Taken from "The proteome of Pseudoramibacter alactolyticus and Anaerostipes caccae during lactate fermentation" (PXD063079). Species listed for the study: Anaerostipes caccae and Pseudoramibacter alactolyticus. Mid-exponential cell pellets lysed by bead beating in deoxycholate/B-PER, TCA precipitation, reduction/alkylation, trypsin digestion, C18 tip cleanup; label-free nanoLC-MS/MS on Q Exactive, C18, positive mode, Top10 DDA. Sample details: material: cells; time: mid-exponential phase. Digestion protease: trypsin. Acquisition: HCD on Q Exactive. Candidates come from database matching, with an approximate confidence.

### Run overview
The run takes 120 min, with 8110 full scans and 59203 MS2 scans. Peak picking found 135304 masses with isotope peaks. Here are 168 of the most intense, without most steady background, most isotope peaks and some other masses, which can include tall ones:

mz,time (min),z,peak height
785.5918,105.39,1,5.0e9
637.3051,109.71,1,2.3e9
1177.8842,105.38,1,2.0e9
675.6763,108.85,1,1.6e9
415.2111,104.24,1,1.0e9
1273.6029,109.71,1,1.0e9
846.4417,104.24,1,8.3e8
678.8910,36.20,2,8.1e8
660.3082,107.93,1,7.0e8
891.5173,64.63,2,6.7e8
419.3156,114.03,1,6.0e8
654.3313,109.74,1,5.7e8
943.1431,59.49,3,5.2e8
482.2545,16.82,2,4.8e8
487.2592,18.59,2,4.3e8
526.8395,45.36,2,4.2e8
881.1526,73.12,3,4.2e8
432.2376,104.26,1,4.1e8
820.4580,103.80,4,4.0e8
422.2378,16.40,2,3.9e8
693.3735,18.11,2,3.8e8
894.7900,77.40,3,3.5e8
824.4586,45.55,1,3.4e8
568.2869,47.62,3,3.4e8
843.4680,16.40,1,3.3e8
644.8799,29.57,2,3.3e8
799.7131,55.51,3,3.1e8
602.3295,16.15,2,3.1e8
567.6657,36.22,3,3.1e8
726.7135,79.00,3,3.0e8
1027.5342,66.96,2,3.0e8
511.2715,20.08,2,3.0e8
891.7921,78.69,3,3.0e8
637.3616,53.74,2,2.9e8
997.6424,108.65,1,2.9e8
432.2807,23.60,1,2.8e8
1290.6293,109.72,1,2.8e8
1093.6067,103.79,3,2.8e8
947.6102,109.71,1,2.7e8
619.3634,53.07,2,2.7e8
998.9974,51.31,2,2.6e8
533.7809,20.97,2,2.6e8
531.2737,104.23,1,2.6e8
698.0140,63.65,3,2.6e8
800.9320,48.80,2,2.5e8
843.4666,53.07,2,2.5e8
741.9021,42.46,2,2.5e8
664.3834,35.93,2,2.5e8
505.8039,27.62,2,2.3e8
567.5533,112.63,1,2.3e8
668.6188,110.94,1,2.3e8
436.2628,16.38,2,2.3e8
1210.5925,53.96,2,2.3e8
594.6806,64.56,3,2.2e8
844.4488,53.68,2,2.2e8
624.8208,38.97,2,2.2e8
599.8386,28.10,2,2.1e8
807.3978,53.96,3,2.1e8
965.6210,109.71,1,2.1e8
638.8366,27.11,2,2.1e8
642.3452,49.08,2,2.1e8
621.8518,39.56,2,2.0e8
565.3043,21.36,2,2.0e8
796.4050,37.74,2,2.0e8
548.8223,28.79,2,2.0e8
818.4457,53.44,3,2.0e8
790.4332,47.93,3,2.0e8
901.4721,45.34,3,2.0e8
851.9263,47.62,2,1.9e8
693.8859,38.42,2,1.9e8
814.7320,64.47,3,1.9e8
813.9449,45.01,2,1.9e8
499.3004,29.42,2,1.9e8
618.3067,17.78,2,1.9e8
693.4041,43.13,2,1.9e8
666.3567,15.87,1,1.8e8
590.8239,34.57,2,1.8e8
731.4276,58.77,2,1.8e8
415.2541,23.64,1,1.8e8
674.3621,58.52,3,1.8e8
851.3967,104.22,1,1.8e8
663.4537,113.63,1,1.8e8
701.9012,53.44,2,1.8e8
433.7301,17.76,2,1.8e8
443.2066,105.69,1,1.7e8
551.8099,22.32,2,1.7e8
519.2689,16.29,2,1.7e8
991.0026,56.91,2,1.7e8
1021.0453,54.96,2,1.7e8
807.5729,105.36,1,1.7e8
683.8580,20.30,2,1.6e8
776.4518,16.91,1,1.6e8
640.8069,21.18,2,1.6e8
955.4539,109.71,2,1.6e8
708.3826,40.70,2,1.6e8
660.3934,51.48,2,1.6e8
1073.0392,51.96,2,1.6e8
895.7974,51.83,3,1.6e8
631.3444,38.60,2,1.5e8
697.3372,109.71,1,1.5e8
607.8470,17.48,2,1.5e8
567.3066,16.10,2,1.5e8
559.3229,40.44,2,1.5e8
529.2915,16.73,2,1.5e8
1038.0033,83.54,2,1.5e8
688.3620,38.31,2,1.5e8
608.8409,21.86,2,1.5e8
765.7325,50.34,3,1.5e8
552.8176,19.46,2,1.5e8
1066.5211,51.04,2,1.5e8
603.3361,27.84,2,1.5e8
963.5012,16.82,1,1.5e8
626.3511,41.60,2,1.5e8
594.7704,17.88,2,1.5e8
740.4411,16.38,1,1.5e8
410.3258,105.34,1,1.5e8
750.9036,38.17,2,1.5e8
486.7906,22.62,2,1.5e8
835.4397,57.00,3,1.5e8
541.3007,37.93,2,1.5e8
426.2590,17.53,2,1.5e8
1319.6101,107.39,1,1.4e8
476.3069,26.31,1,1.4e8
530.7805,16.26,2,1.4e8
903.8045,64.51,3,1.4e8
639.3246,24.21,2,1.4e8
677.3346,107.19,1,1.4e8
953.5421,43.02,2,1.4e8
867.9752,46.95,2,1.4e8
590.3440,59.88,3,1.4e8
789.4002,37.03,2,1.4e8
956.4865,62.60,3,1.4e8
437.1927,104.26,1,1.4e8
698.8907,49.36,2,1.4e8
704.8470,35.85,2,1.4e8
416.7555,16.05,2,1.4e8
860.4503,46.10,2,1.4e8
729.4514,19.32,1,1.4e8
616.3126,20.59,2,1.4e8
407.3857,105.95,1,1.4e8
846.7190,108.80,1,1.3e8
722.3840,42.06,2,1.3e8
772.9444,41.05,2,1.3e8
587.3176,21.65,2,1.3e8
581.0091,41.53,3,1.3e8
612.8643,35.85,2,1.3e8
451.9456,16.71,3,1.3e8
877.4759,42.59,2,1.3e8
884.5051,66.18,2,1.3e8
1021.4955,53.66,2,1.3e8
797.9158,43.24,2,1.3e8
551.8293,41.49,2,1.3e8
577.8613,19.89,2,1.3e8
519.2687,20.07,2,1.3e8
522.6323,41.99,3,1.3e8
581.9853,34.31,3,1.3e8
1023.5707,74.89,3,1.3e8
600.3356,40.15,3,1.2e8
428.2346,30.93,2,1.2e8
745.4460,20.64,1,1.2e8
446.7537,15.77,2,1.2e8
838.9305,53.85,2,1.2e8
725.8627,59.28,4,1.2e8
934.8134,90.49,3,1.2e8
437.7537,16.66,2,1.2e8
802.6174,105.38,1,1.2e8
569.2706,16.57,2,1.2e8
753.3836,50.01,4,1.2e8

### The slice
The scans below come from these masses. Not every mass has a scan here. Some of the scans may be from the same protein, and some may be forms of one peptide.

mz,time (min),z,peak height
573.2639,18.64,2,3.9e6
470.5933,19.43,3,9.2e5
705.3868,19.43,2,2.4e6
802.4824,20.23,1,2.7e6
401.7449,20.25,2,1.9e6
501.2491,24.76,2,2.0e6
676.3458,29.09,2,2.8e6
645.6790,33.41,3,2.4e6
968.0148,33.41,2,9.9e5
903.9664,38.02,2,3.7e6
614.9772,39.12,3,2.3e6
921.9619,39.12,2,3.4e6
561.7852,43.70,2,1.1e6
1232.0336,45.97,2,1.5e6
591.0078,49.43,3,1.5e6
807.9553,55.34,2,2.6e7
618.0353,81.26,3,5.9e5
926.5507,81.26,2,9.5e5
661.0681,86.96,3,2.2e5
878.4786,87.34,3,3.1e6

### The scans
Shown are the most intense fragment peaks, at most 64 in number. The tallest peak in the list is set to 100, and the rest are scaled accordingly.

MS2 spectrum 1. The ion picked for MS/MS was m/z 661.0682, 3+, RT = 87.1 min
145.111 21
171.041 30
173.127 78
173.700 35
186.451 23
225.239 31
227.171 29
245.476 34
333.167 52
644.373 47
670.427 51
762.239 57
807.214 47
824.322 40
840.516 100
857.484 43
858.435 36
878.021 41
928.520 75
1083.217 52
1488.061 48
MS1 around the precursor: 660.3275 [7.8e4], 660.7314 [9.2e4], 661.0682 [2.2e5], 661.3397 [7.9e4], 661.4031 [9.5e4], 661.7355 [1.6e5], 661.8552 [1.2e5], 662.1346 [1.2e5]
Labelled peaks:
ion	m/z
y_5	644.37
y_7 +NV	857.48
y_8 +A	928.52
b_8	840.52
Interpretation: KLSDLILGIVANVQEVIR picked at isotope +1 (confidence 0.90)
Protein: Na/Pi-cotransporter II-like protein (HMP0721_0276, E6ME43)

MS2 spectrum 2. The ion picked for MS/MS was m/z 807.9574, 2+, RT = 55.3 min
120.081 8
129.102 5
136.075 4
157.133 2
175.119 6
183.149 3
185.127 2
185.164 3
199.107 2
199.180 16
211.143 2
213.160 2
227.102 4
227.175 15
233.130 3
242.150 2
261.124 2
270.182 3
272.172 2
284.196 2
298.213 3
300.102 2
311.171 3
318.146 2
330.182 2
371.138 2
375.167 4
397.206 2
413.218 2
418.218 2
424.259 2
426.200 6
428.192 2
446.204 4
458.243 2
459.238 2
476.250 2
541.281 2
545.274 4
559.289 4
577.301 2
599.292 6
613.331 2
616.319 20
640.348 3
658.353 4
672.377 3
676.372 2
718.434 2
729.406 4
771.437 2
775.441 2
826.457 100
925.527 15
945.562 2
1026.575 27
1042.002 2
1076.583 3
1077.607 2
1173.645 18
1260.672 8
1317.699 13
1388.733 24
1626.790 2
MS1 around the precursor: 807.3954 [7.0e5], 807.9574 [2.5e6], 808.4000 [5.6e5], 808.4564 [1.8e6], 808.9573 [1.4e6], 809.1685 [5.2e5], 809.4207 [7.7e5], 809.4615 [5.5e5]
Labelled peaks:
ion	m/z
y_1 +R	175.12
y_3 +GW	418.22
y_5 +PT	616.32
y_6 +I	729.41
y_7 +P	826.46
y_8 +V	925.53
y_9 +T	1026.58
y_10 +F	1173.65
y_11 +S	1260.67
y_12 +G	1317.70
y_13 +A	1388.73
b_2 +IL	227.18
b_3 +A	298.21
y_5-NH3	599.29
b_5-H2O	424.26
b_7-H2O	672.38
b_8-H2O	771.44
a_2	199.18
internal-LA-CO	157.13
internal-PI-CO	183.15
internal-LA	185.13
internal-PT	199.11
internal-PI	211.14
internal-LAG	242.15
imm F	120.08
Interpretation: ILAGSFTVPIPTGWR (confidence 0.99)
Protein: Uncharacterized protein (HMP0721_2413, E6MK77)

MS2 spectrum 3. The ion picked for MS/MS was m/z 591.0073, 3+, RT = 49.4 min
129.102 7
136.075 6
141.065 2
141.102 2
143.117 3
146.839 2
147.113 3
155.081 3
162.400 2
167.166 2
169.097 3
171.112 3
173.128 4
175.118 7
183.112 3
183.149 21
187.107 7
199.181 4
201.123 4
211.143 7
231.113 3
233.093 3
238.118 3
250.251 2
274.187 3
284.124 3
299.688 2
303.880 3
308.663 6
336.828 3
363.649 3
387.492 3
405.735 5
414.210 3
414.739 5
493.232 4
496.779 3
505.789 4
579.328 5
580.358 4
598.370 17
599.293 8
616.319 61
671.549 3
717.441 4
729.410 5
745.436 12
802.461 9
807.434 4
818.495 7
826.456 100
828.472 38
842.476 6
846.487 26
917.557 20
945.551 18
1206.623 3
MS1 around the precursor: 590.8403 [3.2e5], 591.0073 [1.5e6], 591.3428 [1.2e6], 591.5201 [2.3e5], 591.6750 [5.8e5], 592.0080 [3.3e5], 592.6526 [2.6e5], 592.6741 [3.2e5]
Compared with scan 2, the neutral mass is about 156.10 Da heavier. Shared peaks include scan 2's y_1, y_5, y_6 and y_7.
Labelled peaks:
ion	m/z
y_1 +R	175.12
y_5	616.32
y_5²⁺	308.66
y_6 +I	729.41
y_7 +P	826.46
b_6	598.37
b_6²⁺	299.69
b_7 +F	745.44
b_8 +T	846.49
b_9 +V	945.55
y_5-NH3	599.29
b_6-H2O	580.36
b_8-H2O	828.47
b_8-H2O²⁺	414.74
a_7	717.44
a_9	917.56
internal-TV-CO	173.13
internal-TV-H2O	183.11
internal-PI-CO	183.15
internal-TV	201.12
internal-PI	211.14
Interpretation: RILAGSFTVPIPTGWR (confidence 0.90)
Protein: Uncharacterized protein (HMP0721_2413, E6MK77)

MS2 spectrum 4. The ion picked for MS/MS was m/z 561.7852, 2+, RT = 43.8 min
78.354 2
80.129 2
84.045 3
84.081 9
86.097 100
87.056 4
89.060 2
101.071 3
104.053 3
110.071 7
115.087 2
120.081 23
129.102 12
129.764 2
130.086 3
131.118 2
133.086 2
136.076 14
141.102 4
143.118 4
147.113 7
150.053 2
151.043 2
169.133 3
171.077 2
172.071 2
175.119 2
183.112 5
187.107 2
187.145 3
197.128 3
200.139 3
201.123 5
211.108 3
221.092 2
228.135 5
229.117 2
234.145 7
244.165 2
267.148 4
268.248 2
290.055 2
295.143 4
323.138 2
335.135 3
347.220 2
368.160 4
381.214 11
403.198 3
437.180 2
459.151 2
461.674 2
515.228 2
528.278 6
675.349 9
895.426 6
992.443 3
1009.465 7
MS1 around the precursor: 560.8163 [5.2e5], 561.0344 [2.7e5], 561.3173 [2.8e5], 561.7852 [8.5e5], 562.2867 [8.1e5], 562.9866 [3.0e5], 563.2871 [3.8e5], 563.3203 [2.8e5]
Labelled peaks:
ion	m/z
y_1 +K	147.11
y_2 +S	234.15
y_3 +F	381.21
y_4 +F	528.28
y_5 +F	675.35
y_7 +GY	895.43
y_8 +N	1009.47
b_2 +IN	228.14
y_1-H2O	129.10
y_1-NH3	130.09
y_8-NH3	992.44
b_2-NH3	211.11
b_3-H2O	267.15
a_2	200.14
internal-NG	172.07
internal-GY	221.09
internal-FF	295.14
internal-NGY	335.14
internal-GYF	368.16
internal-GYFF	515.23
imm K-NH3	84.08
imm L/I	86.10
imm N	87.06
imm F	120.08
imm Y	136.08
Interpretation: INGYFFFSK (confidence 0.99)
Protein: Uncharacterized protein (HMP0721_2413, E6MK77)

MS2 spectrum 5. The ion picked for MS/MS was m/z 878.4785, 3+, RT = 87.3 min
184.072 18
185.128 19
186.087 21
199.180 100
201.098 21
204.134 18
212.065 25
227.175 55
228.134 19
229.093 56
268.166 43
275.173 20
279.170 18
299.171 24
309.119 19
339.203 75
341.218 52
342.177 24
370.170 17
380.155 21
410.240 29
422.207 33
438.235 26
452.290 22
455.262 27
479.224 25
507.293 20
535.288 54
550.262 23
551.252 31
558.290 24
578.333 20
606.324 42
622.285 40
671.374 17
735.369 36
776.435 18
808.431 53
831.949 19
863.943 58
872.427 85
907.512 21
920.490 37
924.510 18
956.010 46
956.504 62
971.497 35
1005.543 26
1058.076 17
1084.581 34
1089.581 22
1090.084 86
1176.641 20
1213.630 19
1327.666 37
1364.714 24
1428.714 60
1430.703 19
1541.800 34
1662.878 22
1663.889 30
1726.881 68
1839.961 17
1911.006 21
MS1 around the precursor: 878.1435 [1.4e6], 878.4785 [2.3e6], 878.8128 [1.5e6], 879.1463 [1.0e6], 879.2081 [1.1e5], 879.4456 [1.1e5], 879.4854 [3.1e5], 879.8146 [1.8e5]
Labelled peaks:
ion	m/z
y_2 +GK	204.13
y_3 +A	275.17
y_4 +M(ox)	422.21
y_5 +E	551.25
y_6 +A	622.29
y_7 +L	735.37
y_8 +H	872.43
y_9 +V	971.50
y_10 +L	1084.58
y_11 +E	1213.63
y_12 +N	1327.67
y_13 +T	1428.71
y_14 +L	1541.80
y_16 +GQ	1726.88
y_16²⁺	863.94
y_17 +I	1839.96
y_17²⁺	920.49
y_18 +A	1911.01
y_18²⁺	956.01
y_19²⁺ +V	1005.54
y_21²⁺ +PA	1089.58
b_2 +LL	227.18
b_3 +N	341.22
b_4 +N	455.26
y_6-CH4SO	558.29
y_7-CH4SO	671.37
y_8-CH4SO	808.43
y_13-CH4SO	1364.71
y_16-CH4SO	1662.88
y_16-CH4SO²⁺	831.95
b_4-NH3	438.24
b_5-NH3	535.29
b_6-NH3	606.32
b_8-NH3	776.44
a_2	199.18
internal-AI	185.13
internal-GQ	186.09
internal-NN-CO	201.10
internal-LN	228.13
internal-NN	229.09
internal-PAV	268.17
internal-IGQ	299.17
internal-PAVA	339.20
internal-LNN	342.18
internal-PAVAI	452.29
y_18²⁺ M+1	956.50
y_21²⁺ M+1	1090.08
y_16-CH4SO M+1	1663.89
Interpretation: LLNNPAVAIGQLTNELVHLAEM(ox)AGK picked at isotope +1 (confidence 0.99)
Protein: Na/Pi-cotransporter II-like protein (HMP0721_0276, E6ME43)

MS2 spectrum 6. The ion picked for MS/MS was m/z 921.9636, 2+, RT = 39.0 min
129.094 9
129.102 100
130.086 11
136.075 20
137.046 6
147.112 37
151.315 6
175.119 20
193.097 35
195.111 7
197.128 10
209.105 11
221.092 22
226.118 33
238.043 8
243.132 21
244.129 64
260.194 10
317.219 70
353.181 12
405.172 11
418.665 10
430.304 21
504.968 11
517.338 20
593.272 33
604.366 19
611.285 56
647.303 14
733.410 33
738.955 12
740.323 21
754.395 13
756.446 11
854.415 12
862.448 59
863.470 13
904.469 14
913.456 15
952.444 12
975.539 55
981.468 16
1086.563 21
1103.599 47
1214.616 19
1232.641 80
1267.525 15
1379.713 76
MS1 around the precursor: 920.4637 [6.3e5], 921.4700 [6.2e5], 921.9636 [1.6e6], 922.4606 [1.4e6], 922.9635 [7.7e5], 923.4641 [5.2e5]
Labelled peaks:
ion	m/z
y_1 +K	147.11
y_2 +L	260.19
y_3 +G	317.22
y_4 +I	430.30
y_5 +S	517.34
y_6 +S	604.37
y_7 +E	733.41
y_8 +E	862.45
y_9 +L	975.54
y_10 +Q	1103.60
y_11 +E	1232.64
y_12 +F	1379.71
y_13²⁺ +K	754.40
b_2 +GY	221.09
b_5 +DKF	611.29
b_6 +E	740.32
b_8 +QL	981.47
y_1-H2O	129.10
y_1-NH3	130.09
y_10-NH3	1086.56
y_11-H2O	1214.62
b_5-H2O	593.27
a_2	193.10
parent-NH3²⁺	913.46
internal-LE	243.13
internal-DK	244.13
imm Y	136.08
Interpretation: GYDKFEQLEESSIGLK (confidence 0.99)
Protein: Uncharacterized protein (HMP0721_2413, E6MK77)

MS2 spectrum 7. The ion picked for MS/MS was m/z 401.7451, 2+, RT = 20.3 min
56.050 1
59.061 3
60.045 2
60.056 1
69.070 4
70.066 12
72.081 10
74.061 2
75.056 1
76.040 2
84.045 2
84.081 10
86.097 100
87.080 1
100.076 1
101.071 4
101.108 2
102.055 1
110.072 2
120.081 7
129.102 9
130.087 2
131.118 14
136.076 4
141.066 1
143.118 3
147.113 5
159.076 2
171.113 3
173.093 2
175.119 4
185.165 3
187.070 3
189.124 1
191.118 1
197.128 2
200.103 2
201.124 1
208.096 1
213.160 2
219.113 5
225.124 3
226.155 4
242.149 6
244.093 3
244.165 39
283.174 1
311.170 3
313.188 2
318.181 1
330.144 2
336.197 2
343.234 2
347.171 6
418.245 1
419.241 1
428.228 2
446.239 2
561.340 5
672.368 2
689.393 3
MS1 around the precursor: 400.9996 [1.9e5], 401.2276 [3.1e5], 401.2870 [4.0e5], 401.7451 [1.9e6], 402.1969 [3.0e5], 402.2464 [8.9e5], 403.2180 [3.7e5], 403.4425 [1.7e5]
Labelled peaks:
ion	m/z
y_1 +K	147.11
y_2 +P	244.17
y_3 +V	343.23
y_5 +AF	561.34
y_6 +Q	689.39
b_2 +IQ	242.15
b_3 +A	313.19
y_1-H2O	129.10
y_1-NH3	130.09
y_2-H2O	226.16
y_6-NH3	672.37
b_2-NH3	225.12
internal-AF-CO	191.12
internal-VP	197.13
internal-QA	200.10
internal-AF	219.11
internal-AFV	318.18
internal-QAF	347.17
internal-QAFV	446.24
imm P	70.07
imm V	72.08
imm Q-NH3	84.05
imm K-NH3	84.08
imm L/I	86.10
imm Q	101.07
imm K	101.11
imm F	120.08
Interpretation: IQAFVPK (confidence 0.99)
Protein: Uncharacterized protein (HMP0721_2413, E6MK77)

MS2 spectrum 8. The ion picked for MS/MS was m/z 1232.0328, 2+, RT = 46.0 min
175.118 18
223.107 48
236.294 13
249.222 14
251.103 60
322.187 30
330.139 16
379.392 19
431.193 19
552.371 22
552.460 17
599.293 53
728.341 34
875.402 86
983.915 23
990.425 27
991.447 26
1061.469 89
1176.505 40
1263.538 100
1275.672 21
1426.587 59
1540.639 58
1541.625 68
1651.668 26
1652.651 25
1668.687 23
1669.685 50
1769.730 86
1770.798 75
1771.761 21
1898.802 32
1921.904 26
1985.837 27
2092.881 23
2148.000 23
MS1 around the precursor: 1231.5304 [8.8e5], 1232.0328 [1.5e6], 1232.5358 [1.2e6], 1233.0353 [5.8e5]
Labelled peaks:
ion	m/z
y_1 +R	175.12
y_2 +F	322.19
y_4 +NY	599.29
y_5 +E	728.34
y_6 +F	875.40
y_7 +D	990.43
y_8 +A	1061.47
y_9 +D	1176.51
y_10 +S	1263.54
y_11 +Y	1426.59
y_12 +N	1540.64
y_13 +Q	1668.69
y_14 +T	1769.73
b_2 +SY	251.10
y_13-NH3	1651.67
y_16-H2O²⁺	983.92
a_2	223.11
internal-NSQ	330.14
y_13 M+1	1669.69
Interpretation: SYINSQTQNYSDADFENYFR picked at isotope +1 (confidence 0.90)
Protein: Uncharacterized protein (HMP0721_2413, E6MK77)

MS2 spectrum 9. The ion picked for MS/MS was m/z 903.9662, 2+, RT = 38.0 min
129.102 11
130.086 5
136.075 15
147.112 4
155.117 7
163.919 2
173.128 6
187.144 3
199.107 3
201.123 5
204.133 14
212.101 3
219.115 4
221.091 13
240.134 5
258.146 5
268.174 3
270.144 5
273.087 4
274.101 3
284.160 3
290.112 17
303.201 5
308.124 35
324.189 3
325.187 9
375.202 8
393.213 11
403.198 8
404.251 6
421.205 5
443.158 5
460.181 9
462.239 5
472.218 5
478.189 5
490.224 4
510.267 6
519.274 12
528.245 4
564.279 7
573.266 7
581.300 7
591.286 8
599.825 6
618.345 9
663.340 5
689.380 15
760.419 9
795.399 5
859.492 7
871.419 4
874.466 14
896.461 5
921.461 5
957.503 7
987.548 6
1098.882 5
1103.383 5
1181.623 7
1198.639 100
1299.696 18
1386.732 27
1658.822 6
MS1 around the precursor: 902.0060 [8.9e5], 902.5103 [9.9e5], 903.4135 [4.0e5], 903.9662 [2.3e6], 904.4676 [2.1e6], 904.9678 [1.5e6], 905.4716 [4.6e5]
Labelled peaks:
ion	m/z
y_1 +K	147.11
y_2 +G	204.13
y_3 +V	303.20
y_4 +T	404.25
y_5 +D	519.27
y_6 +V	618.35
y_7 +A	689.38
y_8 +A	760.42
y_9 +N	874.47
y_10 +L	987.55
y_12 +PN	1198.64
y_12²⁺	599.83
y_13 +T	1299.70
y_14 +S	1386.73
b_2 +YG	221.09
b_3 +S	308.12
b_4 +L	421.21
y_1-H2O	129.10
y_1-NH3	130.09
y_12-NH3	1181.62
b_3-H2O	290.11
b_4-H2O	403.20
b_5-H2O	490.22
b_6-H2O	591.29
a_4	393.21
internal-SL-CO	173.13
internal-TP	199.11
internal-SL	201.12
internal-PN	212.10
internal-GSL-H2O	240.13
internal-GSL	258.15
internal-PNL	325.19
internal-PNLNA	510.27
internal-PNLNAA	581.30
imm Y	136.08
Interpretation: YGSLSTPNLNAAVDTVGK (confidence 0.99)
Protein: Uncharacterized protein (HMP0721_2413, E6MK77)

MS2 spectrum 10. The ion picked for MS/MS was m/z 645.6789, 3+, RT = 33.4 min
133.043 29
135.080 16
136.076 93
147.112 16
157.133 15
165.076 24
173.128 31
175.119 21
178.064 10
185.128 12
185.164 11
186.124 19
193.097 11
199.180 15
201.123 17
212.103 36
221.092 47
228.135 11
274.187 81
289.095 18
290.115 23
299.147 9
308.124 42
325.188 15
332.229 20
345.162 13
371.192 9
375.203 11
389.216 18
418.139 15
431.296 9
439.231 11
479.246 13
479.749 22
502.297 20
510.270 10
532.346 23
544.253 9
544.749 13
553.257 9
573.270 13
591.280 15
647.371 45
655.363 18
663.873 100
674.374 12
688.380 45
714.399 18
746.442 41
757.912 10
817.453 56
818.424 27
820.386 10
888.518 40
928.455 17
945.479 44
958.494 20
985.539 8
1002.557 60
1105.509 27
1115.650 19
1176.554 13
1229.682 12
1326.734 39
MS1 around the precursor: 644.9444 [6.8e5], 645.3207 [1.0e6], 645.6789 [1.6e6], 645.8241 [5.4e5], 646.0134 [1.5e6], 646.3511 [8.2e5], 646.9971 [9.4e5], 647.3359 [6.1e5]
Compared with scan 9, this peptide measures about 128.10 Da heavier. The peaks in common include that scan's b_2, b_3 and y_1. Moved by the same mass: that scan's y_2 to 332.23 (y_3 here), y_3 to 431.30 (y_4 here), y_4 to 532.35 (y_5 here), y_5 to 647.37 (y_6 here), y_6 to 746.44 (y_7 here).
Labelled peaks:
ion	m/z
y_1 +K	147.11
y_3 +GK	332.23
y_4 +V	431.30
y_5 +T	532.35
y_6 +D	647.37
y_7 +V	746.44
y_9 +AA	888.52
y_10 +N	1002.56
y_11 +L	1115.65
y_12 +N	1229.68
y_13 +P	1326.73
y_13²⁺	663.87
y_14²⁺ +T	714.40
y_15²⁺ +S	757.91
b_2 +YG	221.09
b_3 +S	308.12
b_8	820.39
y_10-NH3	985.54
y_13-NH3²⁺	655.36
b_3-H2O	290.12
b_6-H2O	591.28
a_2	193.10
internal-SL-CO	173.13
internal-GK	186.12
internal-SL	201.12
internal-PN	212.10
internal-NL	228.14
internal-PNL	325.19
internal-PNLN	439.23
internal-PNLNA	510.27
imm Y	136.08
Interpretation: YGSLSTPNLNAAVDTVGKK (confidence 0.99)
Protein: Uncharacterized protein (HMP0721_2413, E6MK77)

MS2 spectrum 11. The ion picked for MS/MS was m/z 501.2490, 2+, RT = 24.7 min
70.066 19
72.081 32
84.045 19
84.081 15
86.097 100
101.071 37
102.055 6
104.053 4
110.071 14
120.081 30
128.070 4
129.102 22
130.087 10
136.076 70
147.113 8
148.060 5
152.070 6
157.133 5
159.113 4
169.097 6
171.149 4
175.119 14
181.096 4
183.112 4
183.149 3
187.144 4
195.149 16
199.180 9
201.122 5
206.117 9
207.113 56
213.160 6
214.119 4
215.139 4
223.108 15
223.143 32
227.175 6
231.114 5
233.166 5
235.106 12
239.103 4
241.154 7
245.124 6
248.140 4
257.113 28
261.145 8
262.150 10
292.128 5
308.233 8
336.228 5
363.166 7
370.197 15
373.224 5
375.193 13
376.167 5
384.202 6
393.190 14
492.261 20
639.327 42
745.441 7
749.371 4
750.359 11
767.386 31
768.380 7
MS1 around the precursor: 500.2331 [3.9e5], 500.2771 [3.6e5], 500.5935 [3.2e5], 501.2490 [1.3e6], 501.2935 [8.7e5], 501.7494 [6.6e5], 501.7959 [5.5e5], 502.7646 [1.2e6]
Labelled peaks:
ion	m/z
y_1 +R	175.12
y_2 +S	262.15
y_3 +M	393.19
y_4 +V	492.26
y_5 +F	639.33
y_6 +Q	767.39
y_6²⁺	384.20
b_2 +AY	235.11
b_3 +Q	363.17
y_2-NH3	245.12
y_3-NH3	376.17
y_6-H2O	749.37
y_6-NH3	750.36
y_6-H2O²⁺	375.19
a_2	207.11
internal-VM	231.11
internal-YQ	292.13
imm V	72.08
imm Q-NH3	84.05
imm Q	101.07
imm M	104.05
imm F	120.08
imm Y	136.08
Interpretation: AYQFVMSR (confidence 0.99)
Protein: Uncharacterized protein (HMP0721_2413, E6MK77)

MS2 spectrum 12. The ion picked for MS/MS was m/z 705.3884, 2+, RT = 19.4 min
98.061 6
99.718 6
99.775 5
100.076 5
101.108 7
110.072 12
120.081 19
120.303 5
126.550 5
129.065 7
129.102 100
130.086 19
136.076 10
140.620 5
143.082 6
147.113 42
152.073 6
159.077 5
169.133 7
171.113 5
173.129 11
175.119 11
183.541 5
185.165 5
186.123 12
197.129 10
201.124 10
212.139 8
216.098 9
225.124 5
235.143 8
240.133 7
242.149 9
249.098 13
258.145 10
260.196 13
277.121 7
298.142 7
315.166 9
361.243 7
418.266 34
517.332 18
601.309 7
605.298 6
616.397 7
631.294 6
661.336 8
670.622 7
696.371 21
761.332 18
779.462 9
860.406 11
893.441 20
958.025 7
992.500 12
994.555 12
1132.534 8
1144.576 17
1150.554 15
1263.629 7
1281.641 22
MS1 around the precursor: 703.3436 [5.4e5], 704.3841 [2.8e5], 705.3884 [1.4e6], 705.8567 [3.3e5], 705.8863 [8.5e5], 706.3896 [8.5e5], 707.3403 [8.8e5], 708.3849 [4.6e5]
Labelled peaks:
ion	m/z
y_1 +K	147.11
y_2 +I	260.20
y_3 +T	361.24
y_4 +G	418.27
y_5 +V	517.33
y_6 +V	616.40
y_7 +Y	779.46
y_9 +TN	994.56
b_2 +KG	186.12
b_3 +E	315.17
b_6 +TTN	631.29
b_8 +YV	893.44
b_9 +V	992.50
b_11 +GT	1150.55
y_1-H2O	129.10
y_1-NH3	130.09
b_3-NH3	298.14
a_1	101.11
parent-H2O²⁺	696.37
internal-VGT-H2O	240.13
internal-VGT	258.15
imm Y	136.08
Interpretation: KGETTNYVVGTIK (confidence 0.99)
Protein: Uncharacterized protein (HMP0721_2413, E6MK77)

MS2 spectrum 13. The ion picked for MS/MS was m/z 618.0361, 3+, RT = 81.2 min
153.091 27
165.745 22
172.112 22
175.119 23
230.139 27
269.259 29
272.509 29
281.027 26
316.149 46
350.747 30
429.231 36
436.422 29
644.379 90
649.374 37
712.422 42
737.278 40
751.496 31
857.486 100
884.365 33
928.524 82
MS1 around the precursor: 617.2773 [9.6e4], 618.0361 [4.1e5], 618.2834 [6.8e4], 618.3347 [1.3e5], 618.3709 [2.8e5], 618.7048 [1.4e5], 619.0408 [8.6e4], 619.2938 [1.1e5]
Labelled peaks:
ion	m/z
y_1 +R	175.12
y_5	644.38
y_7 +NV	857.49
y_8 +A	928.52
b_3 +LSD	316.15
b_4 +L	429.23
b_7 +ILG	712.42
Interpretation: LSDLILGIVANVQEVIR (confidence 0.90)
Protein: Na/Pi-cotransporter II-like protein (HMP0721_0276, E6ME43)

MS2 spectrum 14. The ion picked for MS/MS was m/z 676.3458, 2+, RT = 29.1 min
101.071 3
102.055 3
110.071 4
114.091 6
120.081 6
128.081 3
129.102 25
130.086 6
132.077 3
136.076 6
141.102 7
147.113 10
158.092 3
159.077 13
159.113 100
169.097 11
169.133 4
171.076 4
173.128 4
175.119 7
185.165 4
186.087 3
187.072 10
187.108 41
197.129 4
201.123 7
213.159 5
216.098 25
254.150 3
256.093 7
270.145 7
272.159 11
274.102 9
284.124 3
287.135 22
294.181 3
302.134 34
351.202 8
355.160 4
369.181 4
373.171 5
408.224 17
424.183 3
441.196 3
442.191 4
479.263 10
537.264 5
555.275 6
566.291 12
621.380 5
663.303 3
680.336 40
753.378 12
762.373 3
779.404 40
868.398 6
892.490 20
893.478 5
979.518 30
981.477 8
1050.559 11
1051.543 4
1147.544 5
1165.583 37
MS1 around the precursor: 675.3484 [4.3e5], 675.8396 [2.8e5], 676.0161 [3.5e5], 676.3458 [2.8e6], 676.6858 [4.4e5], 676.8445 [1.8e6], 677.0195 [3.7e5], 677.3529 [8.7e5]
Labelled peaks:
ion	m/z
y_1 +K	147.11
y_2 +F	294.18
y_3 +G	351.20
y_4 +G	408.22
y_5 +A	479.26
y_6 +S	566.29
y_7 +N	680.34
y_8 +V	779.40
y_9 +L	892.49
y_10 +S	979.52
y_11 +A	1050.56
y_12 +D	1165.58
b_2 +SV	187.11
b_3 +D	302.13
b_4 +A	373.17
y_1-H2O	129.10
y_1-NH3	130.09
y_7-NH3	663.30
y_8-NH3	762.37
b_2-H2O	169.10
b_3-H2O	284.12
b_4-H2O	355.16
b_5-H2O	442.19
b_6-H2O	555.28
a_2	159.11
internal-AS	159.08
internal-SL-CO	173.13
internal-LV-CO	185.17
internal-AGG	186.09
internal-DA	187.07
internal-SL	201.12
internal-LV	213.16
internal-SAG	216.10
internal-ASL-H2O	254.15
internal-DAS-H2O	256.09
internal-ASL	272.16
internal-DAS	274.10
imm F	120.08
Interpretation: SVDASLVNSAGGFK (confidence 0.99)
Protein: Uncharacterized protein (HMP0721_2413, E6MK77)

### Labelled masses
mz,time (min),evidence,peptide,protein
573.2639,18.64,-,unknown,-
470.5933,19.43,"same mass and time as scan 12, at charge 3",KGETTNYVVGTIK,Uncharacterized protein (E6MK77)
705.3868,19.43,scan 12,KGETTNYVVGTIK,Uncharacterized protein (E6MK77)
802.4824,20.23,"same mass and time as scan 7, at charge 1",IQAFVPK,Uncharacterized protein (E6MK77)
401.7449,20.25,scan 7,IQAFVPK,Uncharacterized protein (E6MK77)
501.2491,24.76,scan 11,AYQFVMSR,Uncharacterized protein (E6MK77)
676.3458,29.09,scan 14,SVDASLVNSAGGFK,Uncharacterized protein (E6MK77)
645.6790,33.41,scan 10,YGSLSTPNLNAAVDTVGKK,Uncharacterized protein (E6MK77)
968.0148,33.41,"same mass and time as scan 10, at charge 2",YGSLSTPNLNAAVDTVGKK,Uncharacterized protein (E6MK77)
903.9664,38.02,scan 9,YGSLSTPNLNAAVDTVGK,Uncharacterized protein (E6MK77)
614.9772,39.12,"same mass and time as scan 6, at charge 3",GYDKFEQLEESSIGLK,Uncharacterized protein (E6MK77)
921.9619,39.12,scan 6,GYDKFEQLEESSIGLK,Uncharacterized protein (E6MK77)
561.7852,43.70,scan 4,INGYFFFSK,Uncharacterized protein (E6MK77)
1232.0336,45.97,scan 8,SYINSQTQNYSDADFENYFR picked at isotope +1,Uncharacterized protein (E6MK77)
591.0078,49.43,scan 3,RILAGSFTVPIPTGWR,Uncharacterized protein (E6MK77)
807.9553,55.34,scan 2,ILAGSFTVPIPTGWR,Uncharacterized protein (E6MK77)
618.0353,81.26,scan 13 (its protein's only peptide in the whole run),LSDLILGIVANVQEVIR,Na/Pi-cotransporter II-like protein (E6ME43) (rests on one peptide)
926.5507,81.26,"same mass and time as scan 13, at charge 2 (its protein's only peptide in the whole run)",LSDLILGIVANVQEVIR,Na/Pi-cotransporter II-like protein (E6ME43) (rests on one peptide)
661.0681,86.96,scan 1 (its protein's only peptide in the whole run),KLSDLILGIVANVQEVIR picked at isotope +1,Na/Pi-cotransporter II-like protein (E6ME43) (rests on one peptide)
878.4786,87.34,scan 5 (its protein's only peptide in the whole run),LLNNPAVAIGQLTNELVHLAEM(ox)AGK picked at isotope +1,Na/Pi-cotransporter II-like protein (E6ME43) (rests on one peptide)

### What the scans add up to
- Scans 1, 5 and 13: 3 peptides of Na/Pi-cotransporter II-like protein (HMP0721_0276, E6ME43). These scans cover residues 348-372 and 470-487 of its 570 residues.
- Scans 2, 3, 4, 6, 7, 8, 9, 10, 11, 12 and 14: 11 peptides of Uncharacterized protein (HMP0721_2413, E6MK77). These scans cover residues 41-56, 61-67, 91-104, 110-128, 169-181, 229-244, 274-293, 319-326 and 331-339 of its 376 residues.